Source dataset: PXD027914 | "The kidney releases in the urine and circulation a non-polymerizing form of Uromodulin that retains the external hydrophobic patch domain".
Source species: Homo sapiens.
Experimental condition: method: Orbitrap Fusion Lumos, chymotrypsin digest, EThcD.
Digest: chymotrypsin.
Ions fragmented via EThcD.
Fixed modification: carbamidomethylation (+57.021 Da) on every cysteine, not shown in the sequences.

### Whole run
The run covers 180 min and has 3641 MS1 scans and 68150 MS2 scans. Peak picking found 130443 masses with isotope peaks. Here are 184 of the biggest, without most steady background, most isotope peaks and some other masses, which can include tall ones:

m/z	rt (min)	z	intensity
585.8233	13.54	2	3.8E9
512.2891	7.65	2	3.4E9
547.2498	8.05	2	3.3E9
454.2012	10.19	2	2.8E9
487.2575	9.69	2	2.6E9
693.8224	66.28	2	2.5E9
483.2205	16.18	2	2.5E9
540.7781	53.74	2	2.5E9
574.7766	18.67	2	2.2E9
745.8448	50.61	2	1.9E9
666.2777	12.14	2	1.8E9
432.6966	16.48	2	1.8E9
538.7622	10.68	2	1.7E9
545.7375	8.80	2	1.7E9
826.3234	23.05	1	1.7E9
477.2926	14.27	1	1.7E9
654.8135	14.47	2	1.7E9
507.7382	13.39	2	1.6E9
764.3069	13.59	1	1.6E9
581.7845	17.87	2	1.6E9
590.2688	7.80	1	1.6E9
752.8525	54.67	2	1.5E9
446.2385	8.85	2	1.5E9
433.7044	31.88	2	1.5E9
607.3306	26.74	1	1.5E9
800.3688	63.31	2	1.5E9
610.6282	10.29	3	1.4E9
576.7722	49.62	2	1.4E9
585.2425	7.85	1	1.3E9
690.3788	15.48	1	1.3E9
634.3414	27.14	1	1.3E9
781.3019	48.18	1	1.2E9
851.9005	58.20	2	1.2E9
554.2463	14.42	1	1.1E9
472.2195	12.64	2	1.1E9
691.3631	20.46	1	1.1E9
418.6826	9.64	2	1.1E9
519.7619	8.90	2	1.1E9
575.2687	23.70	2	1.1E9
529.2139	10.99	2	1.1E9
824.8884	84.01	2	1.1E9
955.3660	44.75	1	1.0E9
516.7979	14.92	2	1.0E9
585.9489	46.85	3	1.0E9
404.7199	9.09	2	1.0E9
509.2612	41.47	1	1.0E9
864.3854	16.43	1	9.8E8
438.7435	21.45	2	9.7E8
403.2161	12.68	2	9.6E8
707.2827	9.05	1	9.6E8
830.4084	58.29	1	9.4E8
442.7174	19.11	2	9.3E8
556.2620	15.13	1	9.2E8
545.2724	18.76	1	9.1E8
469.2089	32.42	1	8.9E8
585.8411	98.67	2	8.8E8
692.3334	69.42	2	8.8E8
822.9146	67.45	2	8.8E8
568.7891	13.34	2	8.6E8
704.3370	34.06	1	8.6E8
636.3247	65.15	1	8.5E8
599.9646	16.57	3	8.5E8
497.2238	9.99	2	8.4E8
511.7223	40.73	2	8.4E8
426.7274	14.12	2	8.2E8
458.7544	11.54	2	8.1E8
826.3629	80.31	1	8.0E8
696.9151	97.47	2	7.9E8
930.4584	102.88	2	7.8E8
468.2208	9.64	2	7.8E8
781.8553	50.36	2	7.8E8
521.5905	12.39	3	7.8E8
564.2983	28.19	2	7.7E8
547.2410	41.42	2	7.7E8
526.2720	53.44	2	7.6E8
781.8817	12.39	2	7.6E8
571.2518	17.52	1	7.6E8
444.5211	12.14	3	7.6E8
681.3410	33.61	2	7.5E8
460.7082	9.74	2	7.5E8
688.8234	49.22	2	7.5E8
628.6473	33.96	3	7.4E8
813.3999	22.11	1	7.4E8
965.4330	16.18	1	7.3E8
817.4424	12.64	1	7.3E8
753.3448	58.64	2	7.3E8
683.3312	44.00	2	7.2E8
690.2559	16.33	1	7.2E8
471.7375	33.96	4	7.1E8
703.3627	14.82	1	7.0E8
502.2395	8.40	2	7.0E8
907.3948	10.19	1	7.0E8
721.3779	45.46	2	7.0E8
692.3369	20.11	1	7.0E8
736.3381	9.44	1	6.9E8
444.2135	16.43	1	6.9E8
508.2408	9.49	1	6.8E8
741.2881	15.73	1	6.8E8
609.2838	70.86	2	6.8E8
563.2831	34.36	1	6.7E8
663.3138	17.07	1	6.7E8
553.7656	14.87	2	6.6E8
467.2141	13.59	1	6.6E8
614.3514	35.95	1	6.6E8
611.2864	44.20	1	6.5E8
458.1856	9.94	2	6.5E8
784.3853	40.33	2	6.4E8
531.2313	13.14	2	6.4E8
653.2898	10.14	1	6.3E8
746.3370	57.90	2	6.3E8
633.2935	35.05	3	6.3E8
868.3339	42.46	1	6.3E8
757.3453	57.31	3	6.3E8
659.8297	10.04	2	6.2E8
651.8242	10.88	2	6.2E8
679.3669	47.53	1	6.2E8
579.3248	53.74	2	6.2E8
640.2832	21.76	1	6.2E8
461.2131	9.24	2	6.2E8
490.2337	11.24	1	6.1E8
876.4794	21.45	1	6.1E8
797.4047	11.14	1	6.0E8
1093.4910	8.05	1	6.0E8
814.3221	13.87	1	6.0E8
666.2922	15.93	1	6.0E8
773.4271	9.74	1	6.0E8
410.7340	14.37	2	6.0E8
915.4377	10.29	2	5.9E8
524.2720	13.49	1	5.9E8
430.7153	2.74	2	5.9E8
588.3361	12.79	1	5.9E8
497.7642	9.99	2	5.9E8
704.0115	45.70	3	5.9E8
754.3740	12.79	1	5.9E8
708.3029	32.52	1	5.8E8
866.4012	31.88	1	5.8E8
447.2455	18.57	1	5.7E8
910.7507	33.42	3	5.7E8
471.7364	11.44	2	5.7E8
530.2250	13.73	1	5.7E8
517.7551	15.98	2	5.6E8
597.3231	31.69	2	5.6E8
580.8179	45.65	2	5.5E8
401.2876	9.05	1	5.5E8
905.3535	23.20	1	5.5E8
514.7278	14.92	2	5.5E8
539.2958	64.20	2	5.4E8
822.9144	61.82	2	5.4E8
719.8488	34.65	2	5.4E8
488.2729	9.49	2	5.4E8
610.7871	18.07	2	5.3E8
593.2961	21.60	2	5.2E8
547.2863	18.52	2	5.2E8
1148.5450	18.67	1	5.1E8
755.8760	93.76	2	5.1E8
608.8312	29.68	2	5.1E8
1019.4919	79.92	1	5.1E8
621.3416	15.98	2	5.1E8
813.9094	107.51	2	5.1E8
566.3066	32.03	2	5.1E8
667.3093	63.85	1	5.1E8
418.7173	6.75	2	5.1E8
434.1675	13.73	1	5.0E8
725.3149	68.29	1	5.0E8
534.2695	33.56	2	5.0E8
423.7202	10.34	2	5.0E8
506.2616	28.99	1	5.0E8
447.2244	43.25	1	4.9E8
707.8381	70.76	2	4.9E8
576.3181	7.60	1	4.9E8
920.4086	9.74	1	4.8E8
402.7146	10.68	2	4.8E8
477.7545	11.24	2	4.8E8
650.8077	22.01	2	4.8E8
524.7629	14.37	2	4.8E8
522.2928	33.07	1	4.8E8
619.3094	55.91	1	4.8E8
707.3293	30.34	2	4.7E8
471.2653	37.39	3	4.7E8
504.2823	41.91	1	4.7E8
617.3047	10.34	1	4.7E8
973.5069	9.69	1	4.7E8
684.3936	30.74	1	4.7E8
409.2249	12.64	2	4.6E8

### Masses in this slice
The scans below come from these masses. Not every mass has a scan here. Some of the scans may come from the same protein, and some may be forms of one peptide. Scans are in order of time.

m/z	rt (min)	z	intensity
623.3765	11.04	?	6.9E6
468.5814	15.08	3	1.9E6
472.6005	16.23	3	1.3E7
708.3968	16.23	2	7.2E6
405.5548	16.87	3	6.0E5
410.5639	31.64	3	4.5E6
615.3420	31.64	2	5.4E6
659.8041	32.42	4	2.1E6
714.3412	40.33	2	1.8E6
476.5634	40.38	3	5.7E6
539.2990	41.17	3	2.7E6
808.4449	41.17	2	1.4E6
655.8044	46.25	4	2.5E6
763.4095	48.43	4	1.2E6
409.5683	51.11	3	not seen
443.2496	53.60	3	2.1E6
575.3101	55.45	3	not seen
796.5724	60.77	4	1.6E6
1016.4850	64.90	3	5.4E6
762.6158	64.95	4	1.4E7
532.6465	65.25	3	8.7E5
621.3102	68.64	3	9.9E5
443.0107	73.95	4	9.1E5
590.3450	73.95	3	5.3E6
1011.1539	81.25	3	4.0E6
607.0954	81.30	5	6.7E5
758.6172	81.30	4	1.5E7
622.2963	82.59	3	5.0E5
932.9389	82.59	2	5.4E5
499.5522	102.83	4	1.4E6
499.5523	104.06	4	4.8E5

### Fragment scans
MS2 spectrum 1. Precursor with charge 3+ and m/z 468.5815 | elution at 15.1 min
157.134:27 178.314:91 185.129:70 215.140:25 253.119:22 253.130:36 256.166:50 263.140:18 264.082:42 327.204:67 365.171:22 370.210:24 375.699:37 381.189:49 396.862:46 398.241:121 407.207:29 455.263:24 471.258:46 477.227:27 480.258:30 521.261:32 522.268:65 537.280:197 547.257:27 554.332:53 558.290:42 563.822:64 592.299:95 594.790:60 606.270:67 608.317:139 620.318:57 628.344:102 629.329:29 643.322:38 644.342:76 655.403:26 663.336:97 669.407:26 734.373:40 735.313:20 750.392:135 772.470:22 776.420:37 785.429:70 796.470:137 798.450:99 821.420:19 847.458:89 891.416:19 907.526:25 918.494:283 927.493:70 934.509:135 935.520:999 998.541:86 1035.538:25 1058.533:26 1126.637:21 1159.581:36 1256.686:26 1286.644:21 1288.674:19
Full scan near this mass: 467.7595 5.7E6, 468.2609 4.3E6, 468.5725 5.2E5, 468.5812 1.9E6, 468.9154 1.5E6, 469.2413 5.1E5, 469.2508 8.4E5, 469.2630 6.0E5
Matches: {"TPPGTSARNVKEF": "very strong, 99%"}
Fragment annotation:
- z(3), 407.207
- z(5), 620.318
- z(6), 776.420
- z(7), 847.458
- z(9), 1035.538
- c(4), 370.210
- c(5), 471.258
- c(6), 558.290
- c(7), 629.329
- c(8), 785.429
- c(10), 998.541
- c(11), 1126.637
- c(11)(2+), 563.822
- c(12)(2+), 628.344
- b(8)-H2O, 750.392
- b(8)-H2O(2+), 375.699

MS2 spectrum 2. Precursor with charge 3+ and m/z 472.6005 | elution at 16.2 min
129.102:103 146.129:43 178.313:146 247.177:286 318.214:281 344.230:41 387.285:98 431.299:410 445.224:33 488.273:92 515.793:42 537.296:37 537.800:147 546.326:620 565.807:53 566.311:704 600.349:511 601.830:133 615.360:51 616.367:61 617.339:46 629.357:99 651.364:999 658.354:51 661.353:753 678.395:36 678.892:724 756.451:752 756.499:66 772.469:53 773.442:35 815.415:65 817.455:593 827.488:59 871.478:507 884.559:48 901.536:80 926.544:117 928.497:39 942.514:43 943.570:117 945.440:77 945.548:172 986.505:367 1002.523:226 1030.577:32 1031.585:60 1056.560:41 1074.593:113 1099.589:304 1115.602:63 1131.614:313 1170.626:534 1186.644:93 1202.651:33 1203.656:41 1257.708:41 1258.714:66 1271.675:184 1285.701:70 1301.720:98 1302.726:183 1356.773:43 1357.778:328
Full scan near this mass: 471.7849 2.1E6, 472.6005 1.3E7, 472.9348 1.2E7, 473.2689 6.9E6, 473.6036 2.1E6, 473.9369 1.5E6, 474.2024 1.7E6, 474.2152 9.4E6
Matches: {"KTALDDRKEGAVL": "very strong, 99%"}
Fragment annotation:
- y(5), 488.273
- y(6), 616.367
- y(7), 772.469
- y(9), 1002.523
- y(10), 1115.602
- y(11), 1186.644
- z(6), 600.349
- z(7), 756.451
- z(8), 871.478
- z(9), 986.505
- z(10), 1099.589
- z(11), 1170.626
- z(12), 1271.675
- c(1), 146.129
- c(2), 247.177
- c(3), 318.214
- c(4), 431.299
- c(5), 546.326
- c(6), 661.353
- c(7), 817.455
- c(8), 945.548
- c(9), 1074.593
- c(9)(2+), 537.800
- c(10), 1131.614
- c(10)(2+), 566.311
- c(11), 1202.651
- c(11)(2+), 601.830
- c(12), 1301.720
- c(12)(2+), 651.364
- c(11) isotope, 1203.656

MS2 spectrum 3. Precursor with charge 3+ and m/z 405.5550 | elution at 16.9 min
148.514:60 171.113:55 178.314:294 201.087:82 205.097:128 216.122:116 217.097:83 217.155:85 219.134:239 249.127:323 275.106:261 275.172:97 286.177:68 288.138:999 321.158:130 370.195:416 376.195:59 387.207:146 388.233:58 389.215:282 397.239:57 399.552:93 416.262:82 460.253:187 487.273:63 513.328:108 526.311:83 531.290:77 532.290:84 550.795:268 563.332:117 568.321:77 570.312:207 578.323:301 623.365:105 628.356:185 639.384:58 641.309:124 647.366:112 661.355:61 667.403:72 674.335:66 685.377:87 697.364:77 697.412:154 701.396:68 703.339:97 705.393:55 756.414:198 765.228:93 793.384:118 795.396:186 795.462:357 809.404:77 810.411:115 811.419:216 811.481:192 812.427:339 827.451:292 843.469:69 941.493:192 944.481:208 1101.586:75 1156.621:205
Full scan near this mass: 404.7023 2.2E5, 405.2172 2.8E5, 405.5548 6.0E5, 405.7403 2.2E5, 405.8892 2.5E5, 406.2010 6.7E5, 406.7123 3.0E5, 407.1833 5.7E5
Matches: {"EKNAAGDLQRL": "very strong, 99%"}
Fragment annotation:
- y(3), 416.262
- y(6), 701.396
- y(8), 843.469
- z(4), 513.328
- z(5), 628.356
- z(6), 685.377
- z(7), 756.414
- z(8), 827.451
- z(9), 941.493
- c(2), 275.172
- c(3), 389.215
- c(4), 460.253
- c(5), 531.290
- c(7), 703.339
- c(9), 944.481
- c(10)(2+), 550.795
- prec-H2O(3+), 399.552

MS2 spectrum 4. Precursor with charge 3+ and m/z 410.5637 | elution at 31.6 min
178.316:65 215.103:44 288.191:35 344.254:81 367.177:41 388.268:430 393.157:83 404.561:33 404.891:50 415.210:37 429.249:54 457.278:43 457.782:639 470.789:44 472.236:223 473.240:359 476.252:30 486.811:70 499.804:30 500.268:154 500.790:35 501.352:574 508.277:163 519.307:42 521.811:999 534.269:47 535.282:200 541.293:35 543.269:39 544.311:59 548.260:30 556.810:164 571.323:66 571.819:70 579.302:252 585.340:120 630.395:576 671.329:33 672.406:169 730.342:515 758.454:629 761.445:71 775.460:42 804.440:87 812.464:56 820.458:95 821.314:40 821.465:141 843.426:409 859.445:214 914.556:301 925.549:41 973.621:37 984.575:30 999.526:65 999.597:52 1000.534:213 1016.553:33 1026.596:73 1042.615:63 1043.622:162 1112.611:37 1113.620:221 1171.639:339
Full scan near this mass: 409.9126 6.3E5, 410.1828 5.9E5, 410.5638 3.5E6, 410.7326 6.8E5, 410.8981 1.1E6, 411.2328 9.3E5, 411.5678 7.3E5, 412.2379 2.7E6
Matches: {"TLRLEQRQW": "very strong, 99%"}
Fragment annotation:
- y(6), 859.445
- y(7)(2+), 508.277
- z(3), 473.240
- z(5), 730.342
- z(6), 843.426
- z(7), 999.526
- z(7)(2+), 500.268
- z(8), 1112.611
- z(8)(2+), 556.810
- c(3), 388.268
- c(4), 501.352
- c(5), 630.395
- c(6), 758.454
- c(7), 914.556
- c(7)(2+), 457.782
- c(8), 1042.615
- c(8)(2+), 521.811
- y(3)-NH3, 472.236
- z(7)+H, 1000.534
- z(8)+H, 1113.620
- prec-H2O(3+), 404.561
- prec-NH3(3+), 404.891

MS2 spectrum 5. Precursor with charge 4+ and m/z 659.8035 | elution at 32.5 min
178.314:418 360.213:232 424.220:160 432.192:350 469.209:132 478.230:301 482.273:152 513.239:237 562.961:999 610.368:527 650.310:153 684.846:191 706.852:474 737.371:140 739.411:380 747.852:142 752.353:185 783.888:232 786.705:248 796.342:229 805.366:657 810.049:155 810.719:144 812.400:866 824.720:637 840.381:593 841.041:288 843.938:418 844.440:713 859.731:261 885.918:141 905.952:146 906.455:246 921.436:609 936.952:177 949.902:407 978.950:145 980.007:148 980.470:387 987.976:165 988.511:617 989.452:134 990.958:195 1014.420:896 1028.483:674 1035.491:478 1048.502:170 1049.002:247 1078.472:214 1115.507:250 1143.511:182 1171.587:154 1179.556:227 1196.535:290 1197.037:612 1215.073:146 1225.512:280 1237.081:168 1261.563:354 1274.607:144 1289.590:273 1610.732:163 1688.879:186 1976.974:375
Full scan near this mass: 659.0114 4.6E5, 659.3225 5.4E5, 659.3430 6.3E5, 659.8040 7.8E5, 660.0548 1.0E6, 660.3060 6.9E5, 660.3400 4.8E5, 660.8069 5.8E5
Matches: {"VEHVKEECDRLGPGM[+15.9949]ADICKNY": "very strong, 99%"}
Fragment annotation:
- y(3), 424.220
- z(6), 796.342
- z(8), 1014.420
- z(11), 1225.512
- z(13)(2+), 747.852
- z(14)(2+), 805.366
- z(16)(2+), 949.902
- z(18)(2+), 1078.472
- z(20)(2+), 1196.535
- z(21)(3+), 841.041
- c(4), 482.273
- c(5), 610.368
- c(6), 739.411
- c(8), 1028.483
- c(9), 1143.511
- c(10)(2+), 650.310
- c(11)(2+), 706.852
- c(13)(2+), 783.888
- c(14)(2+), 812.400
- c(15)(2+), 885.918
- c(16)(2+), 921.436
- c(17)(2+), 978.950
- c(18)(2+), 1035.491
- c(19)(2+), 1115.507
- c(20)(2+), 1179.556
- c(20)(3+), 786.705
- c(21)(3+), 824.720
- z(14)+H, 1610.732
- z(20)(2+) isotope, 1197.037

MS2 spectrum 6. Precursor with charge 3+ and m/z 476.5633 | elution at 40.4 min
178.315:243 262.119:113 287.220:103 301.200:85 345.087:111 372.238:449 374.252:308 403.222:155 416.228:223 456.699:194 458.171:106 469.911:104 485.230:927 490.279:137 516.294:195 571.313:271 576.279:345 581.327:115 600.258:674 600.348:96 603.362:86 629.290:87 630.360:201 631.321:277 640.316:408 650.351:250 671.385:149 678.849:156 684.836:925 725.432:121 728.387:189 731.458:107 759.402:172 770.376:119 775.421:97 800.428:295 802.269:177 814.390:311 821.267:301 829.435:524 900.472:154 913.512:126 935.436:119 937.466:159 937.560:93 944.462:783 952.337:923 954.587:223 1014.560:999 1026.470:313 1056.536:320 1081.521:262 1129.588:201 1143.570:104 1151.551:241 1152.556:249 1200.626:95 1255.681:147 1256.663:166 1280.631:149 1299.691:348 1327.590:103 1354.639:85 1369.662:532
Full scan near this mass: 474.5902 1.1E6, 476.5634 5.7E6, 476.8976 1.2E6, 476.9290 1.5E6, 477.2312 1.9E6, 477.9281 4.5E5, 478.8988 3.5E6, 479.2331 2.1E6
Matches: {"AVCHDTLDPRPF": "very strong, 99%"}
Fragment annotation:
- y(4), 516.294
- y(5), 631.321
- y(10)(2+), 629.290
- z(3), 403.222
- z(6), 728.387
- z(7), 829.435
- z(8), 944.462
- z(9), 1081.521
- b(8)(2+), 456.699
- c(4), 485.230
- c(5), 600.258
- c(7), 814.390
- c(9), 1026.470
- c(11)(2+), 640.316

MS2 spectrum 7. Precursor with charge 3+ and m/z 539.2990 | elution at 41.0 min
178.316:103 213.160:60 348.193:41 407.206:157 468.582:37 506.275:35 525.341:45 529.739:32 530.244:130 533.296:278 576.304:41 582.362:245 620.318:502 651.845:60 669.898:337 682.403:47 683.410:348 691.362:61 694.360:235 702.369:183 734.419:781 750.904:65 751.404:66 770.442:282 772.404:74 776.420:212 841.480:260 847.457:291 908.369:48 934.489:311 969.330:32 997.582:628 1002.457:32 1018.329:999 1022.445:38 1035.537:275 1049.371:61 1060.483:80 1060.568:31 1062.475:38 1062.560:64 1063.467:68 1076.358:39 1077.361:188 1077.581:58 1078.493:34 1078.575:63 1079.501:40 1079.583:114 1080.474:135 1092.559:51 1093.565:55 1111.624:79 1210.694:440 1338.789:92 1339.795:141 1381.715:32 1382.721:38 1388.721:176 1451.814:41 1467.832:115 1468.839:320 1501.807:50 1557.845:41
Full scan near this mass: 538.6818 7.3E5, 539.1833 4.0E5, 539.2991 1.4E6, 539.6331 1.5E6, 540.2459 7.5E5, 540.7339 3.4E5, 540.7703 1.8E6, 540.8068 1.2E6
Compared with scan 1, this peptide measures about 212.15 Da heavier. Recurring here: scan 1's z(3), z(5), z(6), z(7) and z(9). Moved by the same mass: that scan's c(4) to 582.362 (c(6) here), c(5) to 683.410 (c(7) here), c(6) to 770.442 (c(8) here), c(7) to 841.480 (c(9) here), c(8) to 997.582 (c(10) here).
Matches: {"VLTPPGTSARNVKEF": "very strong, 99%"}
Fragment annotation:
- y(12)(2+), 651.845
- y(13)(2+), 702.369
- y(13)(3+), 468.582
- z(3), 407.206
- z(4), 506.275
- z(5), 620.318
- z(6), 776.420
- z(7), 847.457
- z(8), 934.489
- z(9), 1035.537
- z(10), 1092.559
- z(13)(2+), 694.360
- z(14)(2+), 750.904
- b(2), 213.160
- c(5), 525.341
- c(6), 582.362
- c(7), 683.410
- c(8), 770.442
- c(9), 841.480
- c(10), 997.582
- c(11), 1111.624
- c(12), 1210.694
- c(13), 1338.789
- c(13)(2+), 669.898
- c(14), 1467.832
- c(14)(2+), 734.419
- z(10)+H, 1093.565
- z(13)+H, 1388.721
- z(14)+H, 1501.807
- b(11)-NH3, 1077.581
- c(7)-H, 682.403
- prec-H2O(3+), 533.296
- z(14)(2+) isotope, 751.404
- c(13) isotope, 1339.795

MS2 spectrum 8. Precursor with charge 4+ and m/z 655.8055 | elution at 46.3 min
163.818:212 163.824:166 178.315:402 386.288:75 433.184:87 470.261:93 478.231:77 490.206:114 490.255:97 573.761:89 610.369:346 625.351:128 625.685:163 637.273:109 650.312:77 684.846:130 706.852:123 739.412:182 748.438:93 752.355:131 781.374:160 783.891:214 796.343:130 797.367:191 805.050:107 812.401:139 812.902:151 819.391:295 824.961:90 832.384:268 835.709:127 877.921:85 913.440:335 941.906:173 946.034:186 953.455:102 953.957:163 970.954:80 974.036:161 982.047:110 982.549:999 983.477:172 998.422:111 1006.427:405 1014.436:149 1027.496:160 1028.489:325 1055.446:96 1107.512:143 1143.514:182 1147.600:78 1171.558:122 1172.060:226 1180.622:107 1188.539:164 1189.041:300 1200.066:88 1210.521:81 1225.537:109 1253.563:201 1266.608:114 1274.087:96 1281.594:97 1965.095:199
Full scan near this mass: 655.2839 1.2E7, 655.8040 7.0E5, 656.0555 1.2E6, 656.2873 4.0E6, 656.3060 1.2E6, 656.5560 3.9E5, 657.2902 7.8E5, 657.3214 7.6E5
Relative to scan 5, the neutral mass is about 15.99 Da lighter. Shared peaks include that scan's c(6), c(8), c(9), c(10)(2+), c(11)(2+), c(13)(2+), c(14)(2+) and z(6). Shifted by that mass, divided by the ion's charge: scan 5's c(15)(2+) to 877.921, c(16)(2+) to 913.440, c(17)(2+) to 970.954, c(18)(2+) to 1027.496, c(19)(2+) to 1107.512.
Matches: {"VEHVKEECDRLGPGMADICKNY": "very strong, 99%"}
Fragment annotation:
- y(8), 1014.436
- y(11), 1225.537
- y(19)(3+), 752.355
- z(6), 796.343
- z(8), 998.422
- z(9), 1055.446
- z(14)(2+), 797.367
- z(16)(2+), 941.906
- z(17)(2+), 1006.427
- z(20)(2+), 1188.539
- z(21)(3+), 835.709
- c(5), 610.369
- c(6), 739.412
- c(8), 1028.489
- c(9), 1143.514
- c(10)(2+), 650.312
- c(11)(2+), 706.852
- c(13)(2+), 783.891
- c(14)(2+), 812.401
- c(15)(2+), 877.921
- c(16)(2+), 913.440
- c(17)(2+), 970.954
- c(18)(2+), 1027.496
- c(19)(2+), 1107.512
- c(20)(2+), 1171.558
- c(20)(3+), 781.374
- c(21)(3+), 819.391
- z(11)+H, 1210.521
- c(14)(2+) isotope, 812.902
- c(20)(2+) isotope, 1172.060
- z(20)(2+) isotope, 1189.041

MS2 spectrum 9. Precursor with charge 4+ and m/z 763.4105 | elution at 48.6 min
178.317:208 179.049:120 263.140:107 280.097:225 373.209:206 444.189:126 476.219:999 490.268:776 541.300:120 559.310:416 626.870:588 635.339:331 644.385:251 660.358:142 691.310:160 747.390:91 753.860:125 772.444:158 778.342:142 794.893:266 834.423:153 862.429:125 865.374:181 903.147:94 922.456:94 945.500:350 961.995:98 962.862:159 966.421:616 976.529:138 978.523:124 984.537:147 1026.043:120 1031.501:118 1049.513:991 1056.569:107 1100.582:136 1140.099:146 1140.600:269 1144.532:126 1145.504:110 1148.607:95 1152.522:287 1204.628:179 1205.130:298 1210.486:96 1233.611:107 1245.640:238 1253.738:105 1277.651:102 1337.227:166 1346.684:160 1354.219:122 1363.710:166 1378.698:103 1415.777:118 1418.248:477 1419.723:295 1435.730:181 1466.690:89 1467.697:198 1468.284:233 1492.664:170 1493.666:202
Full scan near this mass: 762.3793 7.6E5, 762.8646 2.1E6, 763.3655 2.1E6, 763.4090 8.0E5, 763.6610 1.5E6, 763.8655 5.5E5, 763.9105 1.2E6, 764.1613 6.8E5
Matches: {"TVQAARQNVDHSQEAAKAKEVLPAIRGY": "strong, 90%"}
Fragment annotation:
- y(18)(2+), 984.537
- y(21)(2+), 1148.607
- z(6), 660.358
- z(18)(2+), 976.529
- z(21)(2+), 1140.600
- z(22)(2+), 1204.628
- z(26)(3+), 945.500
- z(27)(3+), 978.523
- c(6), 644.385
- c(7), 772.444
- c(10), 1100.582
- c(16)(2+), 862.429
- c(18)(2+), 961.995
- c(19)(2+), 1026.043
- c(21)(2+), 1140.099
- c(25)(2+), 1337.227
- c(27)(3+), 962.862
- z(22)(2+) isotope, 1205.130

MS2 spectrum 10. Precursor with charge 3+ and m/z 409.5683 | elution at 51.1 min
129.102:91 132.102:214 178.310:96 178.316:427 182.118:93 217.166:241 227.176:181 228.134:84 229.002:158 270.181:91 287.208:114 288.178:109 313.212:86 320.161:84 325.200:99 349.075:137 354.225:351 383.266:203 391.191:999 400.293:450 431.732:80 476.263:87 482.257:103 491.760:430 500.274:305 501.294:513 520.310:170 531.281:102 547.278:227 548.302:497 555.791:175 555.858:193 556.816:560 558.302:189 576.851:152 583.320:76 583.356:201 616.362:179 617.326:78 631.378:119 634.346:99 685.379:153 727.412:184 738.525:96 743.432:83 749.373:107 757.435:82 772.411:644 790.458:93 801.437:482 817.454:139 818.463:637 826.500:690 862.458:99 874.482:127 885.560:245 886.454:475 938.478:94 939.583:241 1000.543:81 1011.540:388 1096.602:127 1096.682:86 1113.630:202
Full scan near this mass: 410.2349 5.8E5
Matches: {"KAHFSPSNIIL": "very strong, 99%"}
Fragment annotation:
- y(1), 132.102
- y(7), 743.432
- z(7), 727.412
- z(8), 874.482
- z(9), 1011.540
- b(9)(2+), 491.760
- b(10)(2+), 548.302
- c(2), 217.166
- c(3), 354.225
- c(4), 501.294
- c(6), 685.379
- c(7), 772.411
- c(8), 886.454
- c(9)(2+), 500.274
- c(10)(2+), 556.816
- y(2)-H2O, 227.176

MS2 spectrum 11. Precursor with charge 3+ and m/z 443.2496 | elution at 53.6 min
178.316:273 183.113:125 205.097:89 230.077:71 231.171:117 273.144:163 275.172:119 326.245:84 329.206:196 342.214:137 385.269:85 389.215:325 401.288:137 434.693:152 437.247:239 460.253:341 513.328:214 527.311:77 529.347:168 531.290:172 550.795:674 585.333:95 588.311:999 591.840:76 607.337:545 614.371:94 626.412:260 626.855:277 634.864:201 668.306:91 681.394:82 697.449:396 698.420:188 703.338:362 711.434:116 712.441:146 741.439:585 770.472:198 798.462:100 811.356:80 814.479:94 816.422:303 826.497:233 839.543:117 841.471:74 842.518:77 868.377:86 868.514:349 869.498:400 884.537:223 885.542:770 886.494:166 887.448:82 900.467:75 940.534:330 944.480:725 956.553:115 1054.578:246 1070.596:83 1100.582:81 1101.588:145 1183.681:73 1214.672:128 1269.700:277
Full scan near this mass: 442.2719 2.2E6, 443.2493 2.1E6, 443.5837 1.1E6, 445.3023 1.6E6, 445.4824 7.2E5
Relative to scan 3, the neutral mass is about 113.08 Da heavier. Shared peaks include that scan's c(2), c(3), c(4), c(5), c(7), c(9) and c(10)(2+). Moved by the same mass: scan 3's y(3) to 529.347 (y(4) here), y(6) to 814.479 (y(7) here), y(8) to 956.553 (y(9) here), z(4) to 626.412 (z(5) here), z(5) to 741.439 (z(6) here).
Matches: {"EKNAAGDLQRLL": "very strong, 99%"}
Fragment annotation:
- y(3), 401.288
- y(4), 529.347
- y(7), 814.479
- y(9), 956.553
- y(10), 1070.596
- z(3), 385.269
- z(4), 513.328
- z(5), 626.412
- z(6), 741.439
- z(7), 798.462
- z(8), 869.498
- z(9), 940.534
- z(10), 1054.578
- z(11)(2+), 591.840
- c(2), 275.172
- c(3), 389.215
- c(4), 460.253
- c(5), 531.290
- c(6), 588.311
- c(7), 703.338
- c(8), 816.422
- c(9), 944.480
- c(10), 1100.582
- c(10)(2+), 550.795
- c(11)(2+), 607.337
- z(11)+H, 1183.681
- b(7)-H2O, 668.306
- prec-H2O(3+), 437.247

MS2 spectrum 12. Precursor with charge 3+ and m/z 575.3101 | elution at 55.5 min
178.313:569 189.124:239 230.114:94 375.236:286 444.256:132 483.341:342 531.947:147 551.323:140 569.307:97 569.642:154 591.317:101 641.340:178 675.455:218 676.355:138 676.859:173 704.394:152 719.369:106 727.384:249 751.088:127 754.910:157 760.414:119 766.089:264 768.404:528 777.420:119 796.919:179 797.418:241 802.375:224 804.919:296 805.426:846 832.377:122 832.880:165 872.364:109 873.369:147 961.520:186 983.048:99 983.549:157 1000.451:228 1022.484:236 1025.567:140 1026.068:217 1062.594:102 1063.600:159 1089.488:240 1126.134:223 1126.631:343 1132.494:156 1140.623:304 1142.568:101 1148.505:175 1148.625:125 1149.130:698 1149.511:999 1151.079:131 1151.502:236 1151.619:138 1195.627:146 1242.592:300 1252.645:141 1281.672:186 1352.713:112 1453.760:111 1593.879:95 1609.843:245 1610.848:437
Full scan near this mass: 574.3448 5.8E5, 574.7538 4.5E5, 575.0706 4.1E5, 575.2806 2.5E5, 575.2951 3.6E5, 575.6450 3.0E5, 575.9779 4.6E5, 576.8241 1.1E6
Matches: {"VLPRHVGTEGSMATVGL": "very strong, 99%"}
Fragment annotation:
- y(2), 189.124
- y(6), 591.317
- y(11), 1022.484
- z(5), 444.256
- z(13), 1242.592
- z(16)(2+), 804.919
- b(15)(2+), 768.404
- b(16)(2+), 796.919
- c(4), 483.341
- c(10), 1063.600
- c(12), 1281.672
- c(12)(2+), 641.340
- c(13), 1352.713
- c(13)(2+), 676.859
- c(14), 1453.760
- c(14)(2+), 727.384
- c(16), 1609.843
- c(16)(2+), 805.426
- c(10)-H, 1062.594
- prec-H2O(3+), 569.307
- prec-H2O(3+) isotope, 569.642
- b(16)(2+) isotope, 797.418
- c(16) isotope, 1610.848

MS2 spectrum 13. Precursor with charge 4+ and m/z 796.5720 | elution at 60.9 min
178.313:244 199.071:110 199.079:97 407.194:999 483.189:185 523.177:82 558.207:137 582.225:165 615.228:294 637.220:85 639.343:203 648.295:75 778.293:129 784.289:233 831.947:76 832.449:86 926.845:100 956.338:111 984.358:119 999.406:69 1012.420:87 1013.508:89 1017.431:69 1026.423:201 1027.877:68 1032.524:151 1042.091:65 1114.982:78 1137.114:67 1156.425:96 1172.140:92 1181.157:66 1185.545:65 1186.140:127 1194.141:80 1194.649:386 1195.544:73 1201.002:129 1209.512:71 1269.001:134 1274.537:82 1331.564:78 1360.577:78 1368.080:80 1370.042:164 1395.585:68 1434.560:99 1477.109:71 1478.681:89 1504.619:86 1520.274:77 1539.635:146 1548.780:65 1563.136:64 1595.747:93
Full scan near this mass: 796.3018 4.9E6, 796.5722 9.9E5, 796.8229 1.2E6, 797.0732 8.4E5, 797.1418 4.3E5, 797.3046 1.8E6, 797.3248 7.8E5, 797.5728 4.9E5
Matches: {"CGACGNFDGDQTNDWHDSQEKPAMEKW": "very strong, 99%"}
Fragment annotation:
- y(23)(2+), 1368.080
- z(5), 648.295
- z(18)(2+), 1114.982
- z(20)(2+), 1201.002
- z(21)(2+), 1274.537
- z(22)(2+), 1331.564
- c(5), 523.177
- c(6), 637.220
- c(7), 784.289
- c(9), 956.338
- c(16)(2+), 926.845
- c(17)(2+), 984.358
- c(18)(2+), 1027.877
- c(20)(2+), 1156.425
- c(22)(2+), 1269.001
- c(24)(2+), 1370.042
- c(25)(2+), 1434.560
- c(26)(3+), 999.406

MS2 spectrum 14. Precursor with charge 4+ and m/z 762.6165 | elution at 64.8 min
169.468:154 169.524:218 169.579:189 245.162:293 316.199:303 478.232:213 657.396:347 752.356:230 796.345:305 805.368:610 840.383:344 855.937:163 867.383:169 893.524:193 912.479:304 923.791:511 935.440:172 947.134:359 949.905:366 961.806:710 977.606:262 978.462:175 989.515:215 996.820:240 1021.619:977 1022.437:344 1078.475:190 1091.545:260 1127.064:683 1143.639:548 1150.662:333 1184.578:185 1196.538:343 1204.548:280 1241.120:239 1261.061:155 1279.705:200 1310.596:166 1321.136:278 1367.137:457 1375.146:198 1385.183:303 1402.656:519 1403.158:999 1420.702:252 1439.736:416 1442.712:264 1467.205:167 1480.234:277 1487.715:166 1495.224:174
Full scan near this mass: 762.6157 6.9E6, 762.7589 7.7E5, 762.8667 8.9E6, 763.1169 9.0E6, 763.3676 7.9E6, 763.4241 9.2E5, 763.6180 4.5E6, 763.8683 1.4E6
Compared with scan 5, the neutral mass is about 411.25 Da heavier. Shared peaks include scan 5's z(6), z(14)(2+), z(16)(2+), z(18)(2+) and z(20)(2+). Moved by the same mass, divided by the ion's charge: that scan's c(4) to 893.524 (c(8) here), c(5) to 1021.619 (c(9) here), c(6) to 1150.662 (c(10) here), c(8) to 1439.736 (c(12) here), c(10)(2+) to 855.937 (c(14)(2+) here).
Matches: {"VQALVEHVKEECDRLGPGM[+15.9949]ADICKNY": "very strong, 99%"}
Fragment annotation:
- y(17)(2+), 1022.437
- y(20)(2+), 1204.548
- y(23)(2+), 1375.146
- z(6), 796.345
- z(7), 867.383
- z(14)(2+), 805.368
- z(16)(2+), 949.905
- z(18)(2+), 1078.475
- z(20)(2+), 1196.538
- z(21)(2+), 1261.061
- z(22)(2+), 1310.596
- z(23)(2+), 1367.137
- z(24)(2+), 1402.656
- z(24)(3+), 935.440
- c(2), 245.162
- c(3), 316.199
- c(6), 657.396
- c(8), 893.524
- c(9), 1021.619
- c(10), 1150.662
- c(11), 1279.705
- c(12), 1439.736
- c(14)(2+), 855.937
- c(15)(2+), 912.479
- c(17)(2+), 989.515
- c(19)(2+), 1091.545
- c(20)(2+), 1127.064
- c(21)(2+), 1184.578
- c(22)(2+), 1241.120
- c(23)(2+), 1321.136
- c(24)(2+), 1385.183
- c(24)(3+), 923.791
- c(25)(3+), 961.806
- z(24)(2+) isotope, 1403.158

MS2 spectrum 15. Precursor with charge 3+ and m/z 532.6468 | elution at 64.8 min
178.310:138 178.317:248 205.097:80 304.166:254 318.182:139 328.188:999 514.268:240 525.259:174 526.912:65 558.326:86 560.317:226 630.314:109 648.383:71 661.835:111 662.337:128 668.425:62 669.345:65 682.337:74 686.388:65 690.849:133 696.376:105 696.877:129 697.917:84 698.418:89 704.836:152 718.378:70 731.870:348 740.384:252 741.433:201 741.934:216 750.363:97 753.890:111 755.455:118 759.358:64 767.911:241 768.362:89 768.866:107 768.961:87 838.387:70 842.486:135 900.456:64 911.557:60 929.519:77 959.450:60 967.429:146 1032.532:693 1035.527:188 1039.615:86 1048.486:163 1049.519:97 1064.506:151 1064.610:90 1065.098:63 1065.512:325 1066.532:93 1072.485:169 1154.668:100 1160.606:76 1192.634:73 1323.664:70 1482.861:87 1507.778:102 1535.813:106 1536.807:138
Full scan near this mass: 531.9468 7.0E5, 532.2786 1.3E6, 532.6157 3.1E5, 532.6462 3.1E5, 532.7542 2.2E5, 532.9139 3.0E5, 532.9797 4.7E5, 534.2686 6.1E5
Matches: {"VLVDNQRSRLPVSL": "strong, 90%"}
Fragment annotation:
- z(6), 668.425
- z(7), 755.455
- z(8), 911.557
- z(9), 1039.615
- c(5), 558.326
- c(6), 686.388
- c(7), 842.486
- c(8), 929.519
- c(11)(2+), 648.383
- c(12)(2+), 697.917
- c(13)(2+), 741.433
- z(10)+H, 1154.668
- c(12)(2+) isotope, 698.418
- c(13)(2+) isotope, 741.934

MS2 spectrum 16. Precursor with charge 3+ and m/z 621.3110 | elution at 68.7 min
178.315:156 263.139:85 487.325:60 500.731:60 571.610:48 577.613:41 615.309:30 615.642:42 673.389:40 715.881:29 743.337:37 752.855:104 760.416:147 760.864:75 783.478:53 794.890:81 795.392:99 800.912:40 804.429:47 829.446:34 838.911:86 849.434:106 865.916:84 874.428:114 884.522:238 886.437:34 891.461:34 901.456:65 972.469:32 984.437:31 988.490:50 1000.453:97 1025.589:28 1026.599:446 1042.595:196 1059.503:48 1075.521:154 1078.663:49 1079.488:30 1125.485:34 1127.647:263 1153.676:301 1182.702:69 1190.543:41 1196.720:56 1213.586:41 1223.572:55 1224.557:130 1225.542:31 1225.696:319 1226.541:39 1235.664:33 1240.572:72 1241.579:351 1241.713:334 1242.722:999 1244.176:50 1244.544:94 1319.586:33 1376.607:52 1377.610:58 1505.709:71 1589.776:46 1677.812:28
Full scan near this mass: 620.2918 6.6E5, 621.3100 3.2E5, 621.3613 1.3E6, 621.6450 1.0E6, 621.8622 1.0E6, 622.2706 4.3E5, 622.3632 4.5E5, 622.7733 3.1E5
Matches: {"DIIKGEMSRPGEVCSAL": "very strong, 99%"}
Fragment annotation:
- y(9), 988.490
- y(10), 1075.521
- y(14)(2+), 760.864
- z(9), 972.469
- z(10), 1059.503
- z(11), 1190.543
- z(12), 1319.586
- z(13), 1376.607
- z(14)(2+), 752.855
- b(8), 874.428
- b(16)(2+), 865.916
- c(4), 487.325
- c(6), 673.389
- c(7), 804.429
- c(8), 891.461
- c(14), 1589.776
- c(14)(2+), 795.392
- c(15)(2+), 838.911
- z(13)+H, 1377.610
- z(14)+H, 1505.709
- prec-H2O(3+), 615.309
- prec-H2O(3+) isotope, 615.642

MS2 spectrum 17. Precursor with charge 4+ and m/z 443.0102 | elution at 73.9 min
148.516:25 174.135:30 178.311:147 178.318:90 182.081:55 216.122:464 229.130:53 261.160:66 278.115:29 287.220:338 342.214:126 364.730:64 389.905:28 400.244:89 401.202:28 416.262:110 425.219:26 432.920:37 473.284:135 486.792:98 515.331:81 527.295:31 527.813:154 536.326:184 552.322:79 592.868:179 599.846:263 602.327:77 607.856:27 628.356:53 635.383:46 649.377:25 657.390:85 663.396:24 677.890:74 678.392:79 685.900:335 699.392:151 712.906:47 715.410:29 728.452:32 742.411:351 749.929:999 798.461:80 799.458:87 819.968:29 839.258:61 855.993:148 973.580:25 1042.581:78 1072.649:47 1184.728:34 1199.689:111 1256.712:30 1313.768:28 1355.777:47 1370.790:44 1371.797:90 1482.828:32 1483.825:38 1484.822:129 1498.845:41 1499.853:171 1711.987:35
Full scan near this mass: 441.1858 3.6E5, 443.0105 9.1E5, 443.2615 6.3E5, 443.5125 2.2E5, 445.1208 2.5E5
Matches: {"RIEVGRFPVLEGQRL": "very strong, 99%"}
Fragment annotation:
- y(3), 416.262
- y(4), 473.284
- y(5), 602.327
- y(6), 715.410
- y(10)(2+), 607.856
- y(12), 1370.790
- y(12)(2+), 685.900
- z(3), 400.244
- z(6), 699.392
- z(7), 798.461
- z(9), 1042.581
- z(10)(2+), 599.846
- z(11)(2+), 628.356
- z(12)(2+), 677.890
- z(13), 1483.825
- z(13)(2+), 742.411
- b(9)(2+), 527.813
- b(10)(3+), 389.905
- b(11)(3+), 432.920
- c(1), 174.135
- c(2), 287.220
- c(4), 515.331
- c(6), 728.452
- c(6)(2+), 364.730
- c(8)(2+), 486.792
- c(9)(2+), 536.326
- c(10), 1184.728
- c(10)(2+), 592.868
- c(11), 1313.768
- c(11)(2+), 657.390
- c(13), 1498.845
- c(13)(2+), 749.929
- c(14)(3+), 552.322
- z(10)+H, 1199.689
- z(11)+H, 1256.712
- z(12)+H, 1355.777
- z(13)+H, 1484.822
- z(12)(2+) isotope, 678.392

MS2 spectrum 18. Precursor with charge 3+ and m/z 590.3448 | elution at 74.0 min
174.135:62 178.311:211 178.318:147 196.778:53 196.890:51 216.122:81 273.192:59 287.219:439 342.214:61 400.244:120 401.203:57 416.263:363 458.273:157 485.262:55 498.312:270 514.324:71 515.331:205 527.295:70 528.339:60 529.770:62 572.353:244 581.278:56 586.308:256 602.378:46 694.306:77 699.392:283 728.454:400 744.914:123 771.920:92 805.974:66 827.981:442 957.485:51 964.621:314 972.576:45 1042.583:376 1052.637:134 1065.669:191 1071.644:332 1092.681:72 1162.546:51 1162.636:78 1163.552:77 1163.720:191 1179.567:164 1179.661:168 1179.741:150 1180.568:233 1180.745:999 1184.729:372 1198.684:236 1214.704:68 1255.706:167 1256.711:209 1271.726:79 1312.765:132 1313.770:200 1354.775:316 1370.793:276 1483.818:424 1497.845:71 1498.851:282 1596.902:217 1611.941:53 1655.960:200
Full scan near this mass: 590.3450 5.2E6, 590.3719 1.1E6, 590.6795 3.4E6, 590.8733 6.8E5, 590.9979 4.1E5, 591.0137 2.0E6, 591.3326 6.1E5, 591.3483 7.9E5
Same neutral mass as scan 17, at another charge and at about the same time. Shared peaks include that scan's c(11), c(13), y(3), y(12), z(3), z(6), z(9) and z(13).
Matches: {"RIEVGRFPVLEGQRL": "very strong, 99%"}
Fragment annotation:
- y(3), 416.263
- y(10), 1214.704
- y(11), 1271.726
- y(12), 1370.793
- z(3), 400.244
- z(5), 586.308
- z(6), 699.392
- z(9), 1042.583
- z(10), 1198.684
- z(11), 1255.706
- z(12), 1354.775
- z(13), 1483.818
- z(14), 1596.902
- c(1), 174.135
- c(2), 287.219
- c(4), 515.331
- c(5), 572.353
- c(6), 728.454
- c(8), 972.576
- c(9), 1071.644
- c(10), 1184.729
- c(11), 1313.770
- c(13), 1498.851
- c(14)(2+), 827.981
- z(2)+H, 273.192
- z(4)+H, 458.273
- z(11)+H, 1256.711
- c(4)-H, 514.324
- c(11)-H, 1312.765
- c(13)-H, 1497.845

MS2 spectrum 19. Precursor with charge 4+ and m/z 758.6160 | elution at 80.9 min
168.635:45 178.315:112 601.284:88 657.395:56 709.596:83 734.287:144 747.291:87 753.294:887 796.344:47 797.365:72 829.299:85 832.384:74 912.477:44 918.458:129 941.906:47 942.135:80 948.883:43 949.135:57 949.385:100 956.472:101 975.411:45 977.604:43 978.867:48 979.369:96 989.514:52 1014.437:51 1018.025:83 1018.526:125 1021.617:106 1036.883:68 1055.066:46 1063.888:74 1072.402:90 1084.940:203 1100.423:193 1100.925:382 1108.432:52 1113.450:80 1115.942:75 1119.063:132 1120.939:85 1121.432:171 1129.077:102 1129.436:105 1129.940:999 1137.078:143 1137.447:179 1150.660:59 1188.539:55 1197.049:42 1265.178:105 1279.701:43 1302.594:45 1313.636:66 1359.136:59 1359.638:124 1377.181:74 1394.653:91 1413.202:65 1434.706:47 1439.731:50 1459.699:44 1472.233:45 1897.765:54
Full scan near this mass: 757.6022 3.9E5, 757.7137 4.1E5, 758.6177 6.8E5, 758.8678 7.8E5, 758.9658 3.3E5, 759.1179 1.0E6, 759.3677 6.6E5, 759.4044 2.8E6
Compared with scan 14, this peptide measures about 16.00 Da lighter. Recurring here: that scan's c(6), c(9), c(10), c(11), c(12), c(15)(2+), c(17)(2+) and z(6). Shifted by that mass, divided by the ion's charge: scan 14's c(20)(2+) to 1119.063, c(24)(2+) to 1377.181, c(24)(3+) to 918.458, c(25)(3+) to 956.472, z(14)(2+) to 797.365.
Matches: {"VQALVEHVKEECDRLGPGMADICKNY": "very strong, 98%"}
Fragment annotation:
- y(8), 1014.437
- z(6), 796.344
- z(14)(2+), 797.365
- z(16)(2+), 941.906
- z(20)(2+), 1188.539
- z(22)(2+), 1302.594
- z(23)(2+), 1359.136
- z(24)(2+), 1394.653
- c(6), 657.395
- c(9), 1021.617
- c(10), 1150.660
- c(11), 1279.701
- c(12), 1439.731
- c(15)(2+), 912.477
- c(17)(2+), 989.514
- c(18)(2+), 1018.025
- c(20)(2+), 1119.063
- c(24)(2+), 1377.181
- c(24)(3+), 918.458
- c(25)(3+), 956.472
- c(18)(2+) isotope, 1018.526
- z(23)(2+) isotope, 1359.638

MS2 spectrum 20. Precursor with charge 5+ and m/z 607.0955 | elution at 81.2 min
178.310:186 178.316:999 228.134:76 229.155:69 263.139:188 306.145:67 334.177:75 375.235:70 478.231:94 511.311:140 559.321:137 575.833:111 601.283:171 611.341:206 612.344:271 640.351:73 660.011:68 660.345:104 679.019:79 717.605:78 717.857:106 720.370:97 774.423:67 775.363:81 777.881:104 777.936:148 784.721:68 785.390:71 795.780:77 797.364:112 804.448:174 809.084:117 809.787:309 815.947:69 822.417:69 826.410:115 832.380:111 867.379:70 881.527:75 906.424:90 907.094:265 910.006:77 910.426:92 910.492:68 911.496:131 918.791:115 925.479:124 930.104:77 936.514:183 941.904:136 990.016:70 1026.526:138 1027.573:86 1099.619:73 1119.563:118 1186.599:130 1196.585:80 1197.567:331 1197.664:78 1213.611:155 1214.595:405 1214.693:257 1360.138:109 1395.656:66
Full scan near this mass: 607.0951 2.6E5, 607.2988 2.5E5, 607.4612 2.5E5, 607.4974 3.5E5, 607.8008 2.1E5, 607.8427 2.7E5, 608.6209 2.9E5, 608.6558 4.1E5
Against scan 14, this peptide measures about 16.00 Da lighter. Shared peaks include that scan's z(7). Shifted by that mass, divided by the ion's charge: that scan's z(14)(2+) to 797.364, z(16)(2+) to 941.904, z(24)(3+) to 930.104.
Matches: {"VQALVEHVKEECDRLGPGMADICKNY": "strong, 90%"}
Fragment annotation:
- z(7), 867.379
- z(14)(2+), 797.364
- z(16)(2+), 941.904
- z(23)(3+), 906.424
- z(24)(3+), 930.104
- b(2), 228.134
- c(9)(2+), 511.311
- c(10)(2+), 575.833
- c(11)(2+), 640.351
- c(12)(2+), 720.370
- c(13)(2+), 777.881
- c(17)(3+), 660.011
- c(18)(3+), 679.019
- c(21)(3+), 784.721
- c(22)(3+), 822.417
- c(17)(3+) isotope, 660.345

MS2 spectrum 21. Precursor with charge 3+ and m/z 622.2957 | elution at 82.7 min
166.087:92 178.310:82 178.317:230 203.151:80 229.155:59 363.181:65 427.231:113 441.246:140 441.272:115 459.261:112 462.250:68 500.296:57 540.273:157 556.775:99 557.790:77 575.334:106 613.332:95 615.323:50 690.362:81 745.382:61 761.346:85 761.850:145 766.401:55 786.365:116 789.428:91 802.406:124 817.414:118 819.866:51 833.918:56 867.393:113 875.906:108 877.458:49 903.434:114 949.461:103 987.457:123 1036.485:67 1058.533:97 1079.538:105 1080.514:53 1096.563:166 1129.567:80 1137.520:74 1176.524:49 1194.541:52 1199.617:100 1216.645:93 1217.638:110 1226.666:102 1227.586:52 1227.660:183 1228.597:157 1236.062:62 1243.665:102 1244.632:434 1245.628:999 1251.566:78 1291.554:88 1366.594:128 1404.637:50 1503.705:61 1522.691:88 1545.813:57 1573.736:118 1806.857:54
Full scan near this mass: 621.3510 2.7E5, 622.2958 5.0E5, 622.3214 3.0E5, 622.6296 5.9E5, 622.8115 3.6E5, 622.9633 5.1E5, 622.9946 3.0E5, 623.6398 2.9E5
Matches: {"KGCVLDVCMGGGDRDIL": "very strong, 99%"}
Fragment annotation:
- y(7), 745.382
- y(8), 802.406
- z(4), 500.296
- z(5), 615.323
- z(11), 1176.524
- z(12), 1291.554
- z(13), 1404.637
- z(14), 1503.705
- b(16)(2+), 867.393
- c(2), 203.151
- c(3), 363.181
- c(4), 462.250
- c(5), 575.334
- c(6), 690.362
- c(7), 789.428
- c(8), 949.461
- c(10), 1137.520
- c(11), 1194.541
- c(12), 1251.566
- c(13), 1366.594
- c(14), 1522.691
- c(14)(2+), 761.850
- c(16)(2+), 875.906
- y(5)-H2O, 613.332

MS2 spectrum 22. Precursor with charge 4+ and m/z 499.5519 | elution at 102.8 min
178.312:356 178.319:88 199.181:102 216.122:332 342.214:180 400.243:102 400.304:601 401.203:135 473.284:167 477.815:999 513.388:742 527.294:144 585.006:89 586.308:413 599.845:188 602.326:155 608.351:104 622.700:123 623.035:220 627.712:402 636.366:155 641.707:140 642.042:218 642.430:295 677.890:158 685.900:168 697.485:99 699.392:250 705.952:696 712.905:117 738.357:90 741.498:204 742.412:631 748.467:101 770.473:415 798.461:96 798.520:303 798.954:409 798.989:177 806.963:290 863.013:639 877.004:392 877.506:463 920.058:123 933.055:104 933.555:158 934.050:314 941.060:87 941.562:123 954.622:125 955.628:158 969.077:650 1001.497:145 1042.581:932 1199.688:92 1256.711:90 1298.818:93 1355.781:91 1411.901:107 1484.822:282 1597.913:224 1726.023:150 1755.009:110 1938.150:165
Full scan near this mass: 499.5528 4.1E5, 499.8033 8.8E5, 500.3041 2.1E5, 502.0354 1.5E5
Relative to scan 18, this peptide measures about 226.17 Da heavier. The peaks in common include that scan's z(3), z(5), z(6) and z(9). Shifted by that mass: scan 18's c(1) to 400.304 (c(3) here), c(2) to 513.388 (c(4) here), c(4) to 741.498 (c(6) here), c(5) to 798.520 (c(7) here), c(6) to 954.622 (c(8) here).
Matches: {"ILRIEVGRFPVLEGQRL": "very strong, 99%"}
Fragment annotation:
- y(4), 473.284
- y(5), 602.326
- y(11)(2+), 636.366
- y(12)(2+), 685.900
- y(14)(2+), 806.963
- y(16)(2+), 941.562
- z(3), 400.243
- z(5), 586.308
- z(6), 699.392
- z(7), 798.461
- z(9), 1042.581
- z(10)(2+), 599.845
- z(12)(2+), 677.890
- z(13)(2+), 742.412
- z(14)(2+), 798.954
- z(15)(2+), 877.004
- z(15)(3+), 585.006
- z(16)(2+), 933.555
- z(16)(3+), 622.700
- c(3), 400.304
- c(4), 513.388
- c(5), 642.430
- c(6), 741.498
- c(7), 798.520
- c(8), 954.622
- c(8)(2+), 477.815
- c(12)(2+), 705.952
- c(13)(2+), 770.473
- c(14)(2+), 798.989
- c(15)(2+), 863.013
- c(16)(2+), 941.060
- c(16)(3+), 627.712
- z(10)+H, 1199.688
- z(11)+H, 1256.711
- z(12)+H, 1355.781
- z(13)+H, 1484.822
- z(14)+H, 1597.913
- a(2), 199.181
- z(16)(3+) isotope, 623.035
- z(15)(2+) isotope, 877.506
- z(16)(2+) isotope, 934.050

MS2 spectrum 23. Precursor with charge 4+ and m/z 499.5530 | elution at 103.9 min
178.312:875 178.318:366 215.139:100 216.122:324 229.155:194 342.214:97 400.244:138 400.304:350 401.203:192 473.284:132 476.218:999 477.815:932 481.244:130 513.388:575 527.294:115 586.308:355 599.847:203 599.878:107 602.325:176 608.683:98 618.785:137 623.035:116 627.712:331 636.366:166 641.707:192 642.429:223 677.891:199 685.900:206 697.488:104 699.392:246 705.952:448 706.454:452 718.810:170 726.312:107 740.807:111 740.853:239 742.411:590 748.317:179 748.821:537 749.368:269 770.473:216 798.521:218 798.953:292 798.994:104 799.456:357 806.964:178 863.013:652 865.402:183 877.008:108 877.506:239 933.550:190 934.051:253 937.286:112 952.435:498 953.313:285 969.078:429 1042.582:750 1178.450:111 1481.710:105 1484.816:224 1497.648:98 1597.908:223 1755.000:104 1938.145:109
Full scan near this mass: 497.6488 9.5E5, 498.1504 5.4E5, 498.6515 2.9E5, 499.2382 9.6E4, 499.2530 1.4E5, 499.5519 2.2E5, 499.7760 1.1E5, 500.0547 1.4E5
Same precursor as scan 22. The peaks in common include that scan's z(6), z(9), z(10)(2+), z(12)(2+), z(13)(2+), z(14)(2+), z(15)(2+) and z(16)(2+).
Matches: {"ILRIEVGRFPVLEGQRL": "very strong, 99%"}
Fragment annotation:
- y(4), 473.284
- y(5), 602.325
- y(11)(2+), 636.366
- y(12)(2+), 685.900
- y(14)(2+), 806.964
- z(3), 400.244
- z(5), 586.308
- z(6), 699.392
- z(9), 1042.582
- z(10)(2+), 599.847
- z(12)(2+), 677.891
- z(13)(2+), 742.411
- z(14)(2+), 798.953
- z(15)(2+), 877.008
- z(16)(2+), 933.550
- c(3), 400.304
- c(4), 513.388
- c(5), 642.429
- c(7), 798.521
- c(8)(2+), 477.815
- c(10)(2+), 599.878
- c(12)(2+), 705.952
- c(13)(2+), 770.473
- c(15)(2+), 863.013
- c(16)(3+), 627.712
- z(13)+H, 1484.816
- z(14)+H, 1597.908
- c(12)(2+) isotope, 706.454
- z(14)(2+) isotope, 799.456
- z(16)(2+) isotope, 934.051

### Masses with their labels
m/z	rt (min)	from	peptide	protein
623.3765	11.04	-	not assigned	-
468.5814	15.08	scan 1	TPPGTSARNVKEF	FCGBP
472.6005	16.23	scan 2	KTALDDRKEGAVL	QSOX1
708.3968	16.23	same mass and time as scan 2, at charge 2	KTALDDRKEGAVL	QSOX1
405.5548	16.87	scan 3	EKNAAGDLQRL	FCGBP
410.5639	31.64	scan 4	TLRLEQRQW	FCGBP
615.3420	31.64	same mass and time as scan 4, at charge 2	TLRLEQRQW	FCGBP
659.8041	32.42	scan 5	VEHVKEECDRLGPGM[+15.9949]ADICKNY	PSAP
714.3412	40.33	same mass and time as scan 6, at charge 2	AVCHDTLDPRPF	FCGBP
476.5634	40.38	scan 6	AVCHDTLDPRPF	FCGBP
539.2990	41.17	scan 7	VLTPPGTSARNVKEF	FCGBP
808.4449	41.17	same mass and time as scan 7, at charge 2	VLTPPGTSARNVKEF	FCGBP
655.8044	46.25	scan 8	VEHVKEECDRLGPGMADICKNY	PSAP
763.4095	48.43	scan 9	TVQAARQNVDHSQEAAKAKEVLPAIRGY	QSOX1
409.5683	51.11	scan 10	KAHFSPSNIIL	QSOX1
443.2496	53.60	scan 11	EKNAAGDLQRLL	FCGBP
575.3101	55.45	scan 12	VLPRHVGTEGSMATVGL	BPIFB2
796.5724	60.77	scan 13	CGACGNFDGDQTNDWHDSQEKPAMEKW	FCGBP
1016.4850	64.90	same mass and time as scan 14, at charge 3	VQALVEHVKEECDRLGPGM[+15.9949]ADICKNY	PSAP
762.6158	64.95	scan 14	VQALVEHVKEECDRLGPGM[+15.9949]ADICKNY	PSAP
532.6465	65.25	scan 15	VLVDNQRSRLPVSL	FCGBP
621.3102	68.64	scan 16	DIIKGEMSRPGEVCSAL	PSAP
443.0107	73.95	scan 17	RIEVGRFPVLEGQRL	QSOX1
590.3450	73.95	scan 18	RIEVGRFPVLEGQRL	QSOX1
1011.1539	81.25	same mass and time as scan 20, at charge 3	VQALVEHVKEECDRLGPGMADICKNY	PSAP
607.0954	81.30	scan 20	VQALVEHVKEECDRLGPGMADICKNY	PSAP
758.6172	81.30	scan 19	VQALVEHVKEECDRLGPGMADICKNY	PSAP
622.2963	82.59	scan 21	KGCVLDVCMGGGDRDIL	FCGBP
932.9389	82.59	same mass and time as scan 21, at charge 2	KGCVLDVCMGGGDRDIL	FCGBP
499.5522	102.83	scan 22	ILRIEVGRFPVLEGQRL	QSOX1
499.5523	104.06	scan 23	ILRIEVGRFPVLEGQRL	QSOX1

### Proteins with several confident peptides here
- Scans 1, 3, 4, 6, 7, 11, 13, 15 and 21: 9 peptides of IgGFc-binding protein (FCGBP, Q9Y6R7). These scans cover residues 145-159, 550-563, 685-696, 1319-1327, 1903-1919, 4900-4911 and 5369-5395 of its 5405 residues.
- Scans 2, 9, 10, 17, 18, 22 and 23: 5 peptides of Sulfhydryl oxidase 1 (QSOX1, O00391). These scans cover residues 311-327, 372-384, 415-442 and 532-542 of its 747 residues.
- Scans 5, 8, 14, 16, 19 and 20: 3 peptides of Prosaposin (PSAP, P07602). These scans cover residues 119-135 and 219-244 of its 524 residues.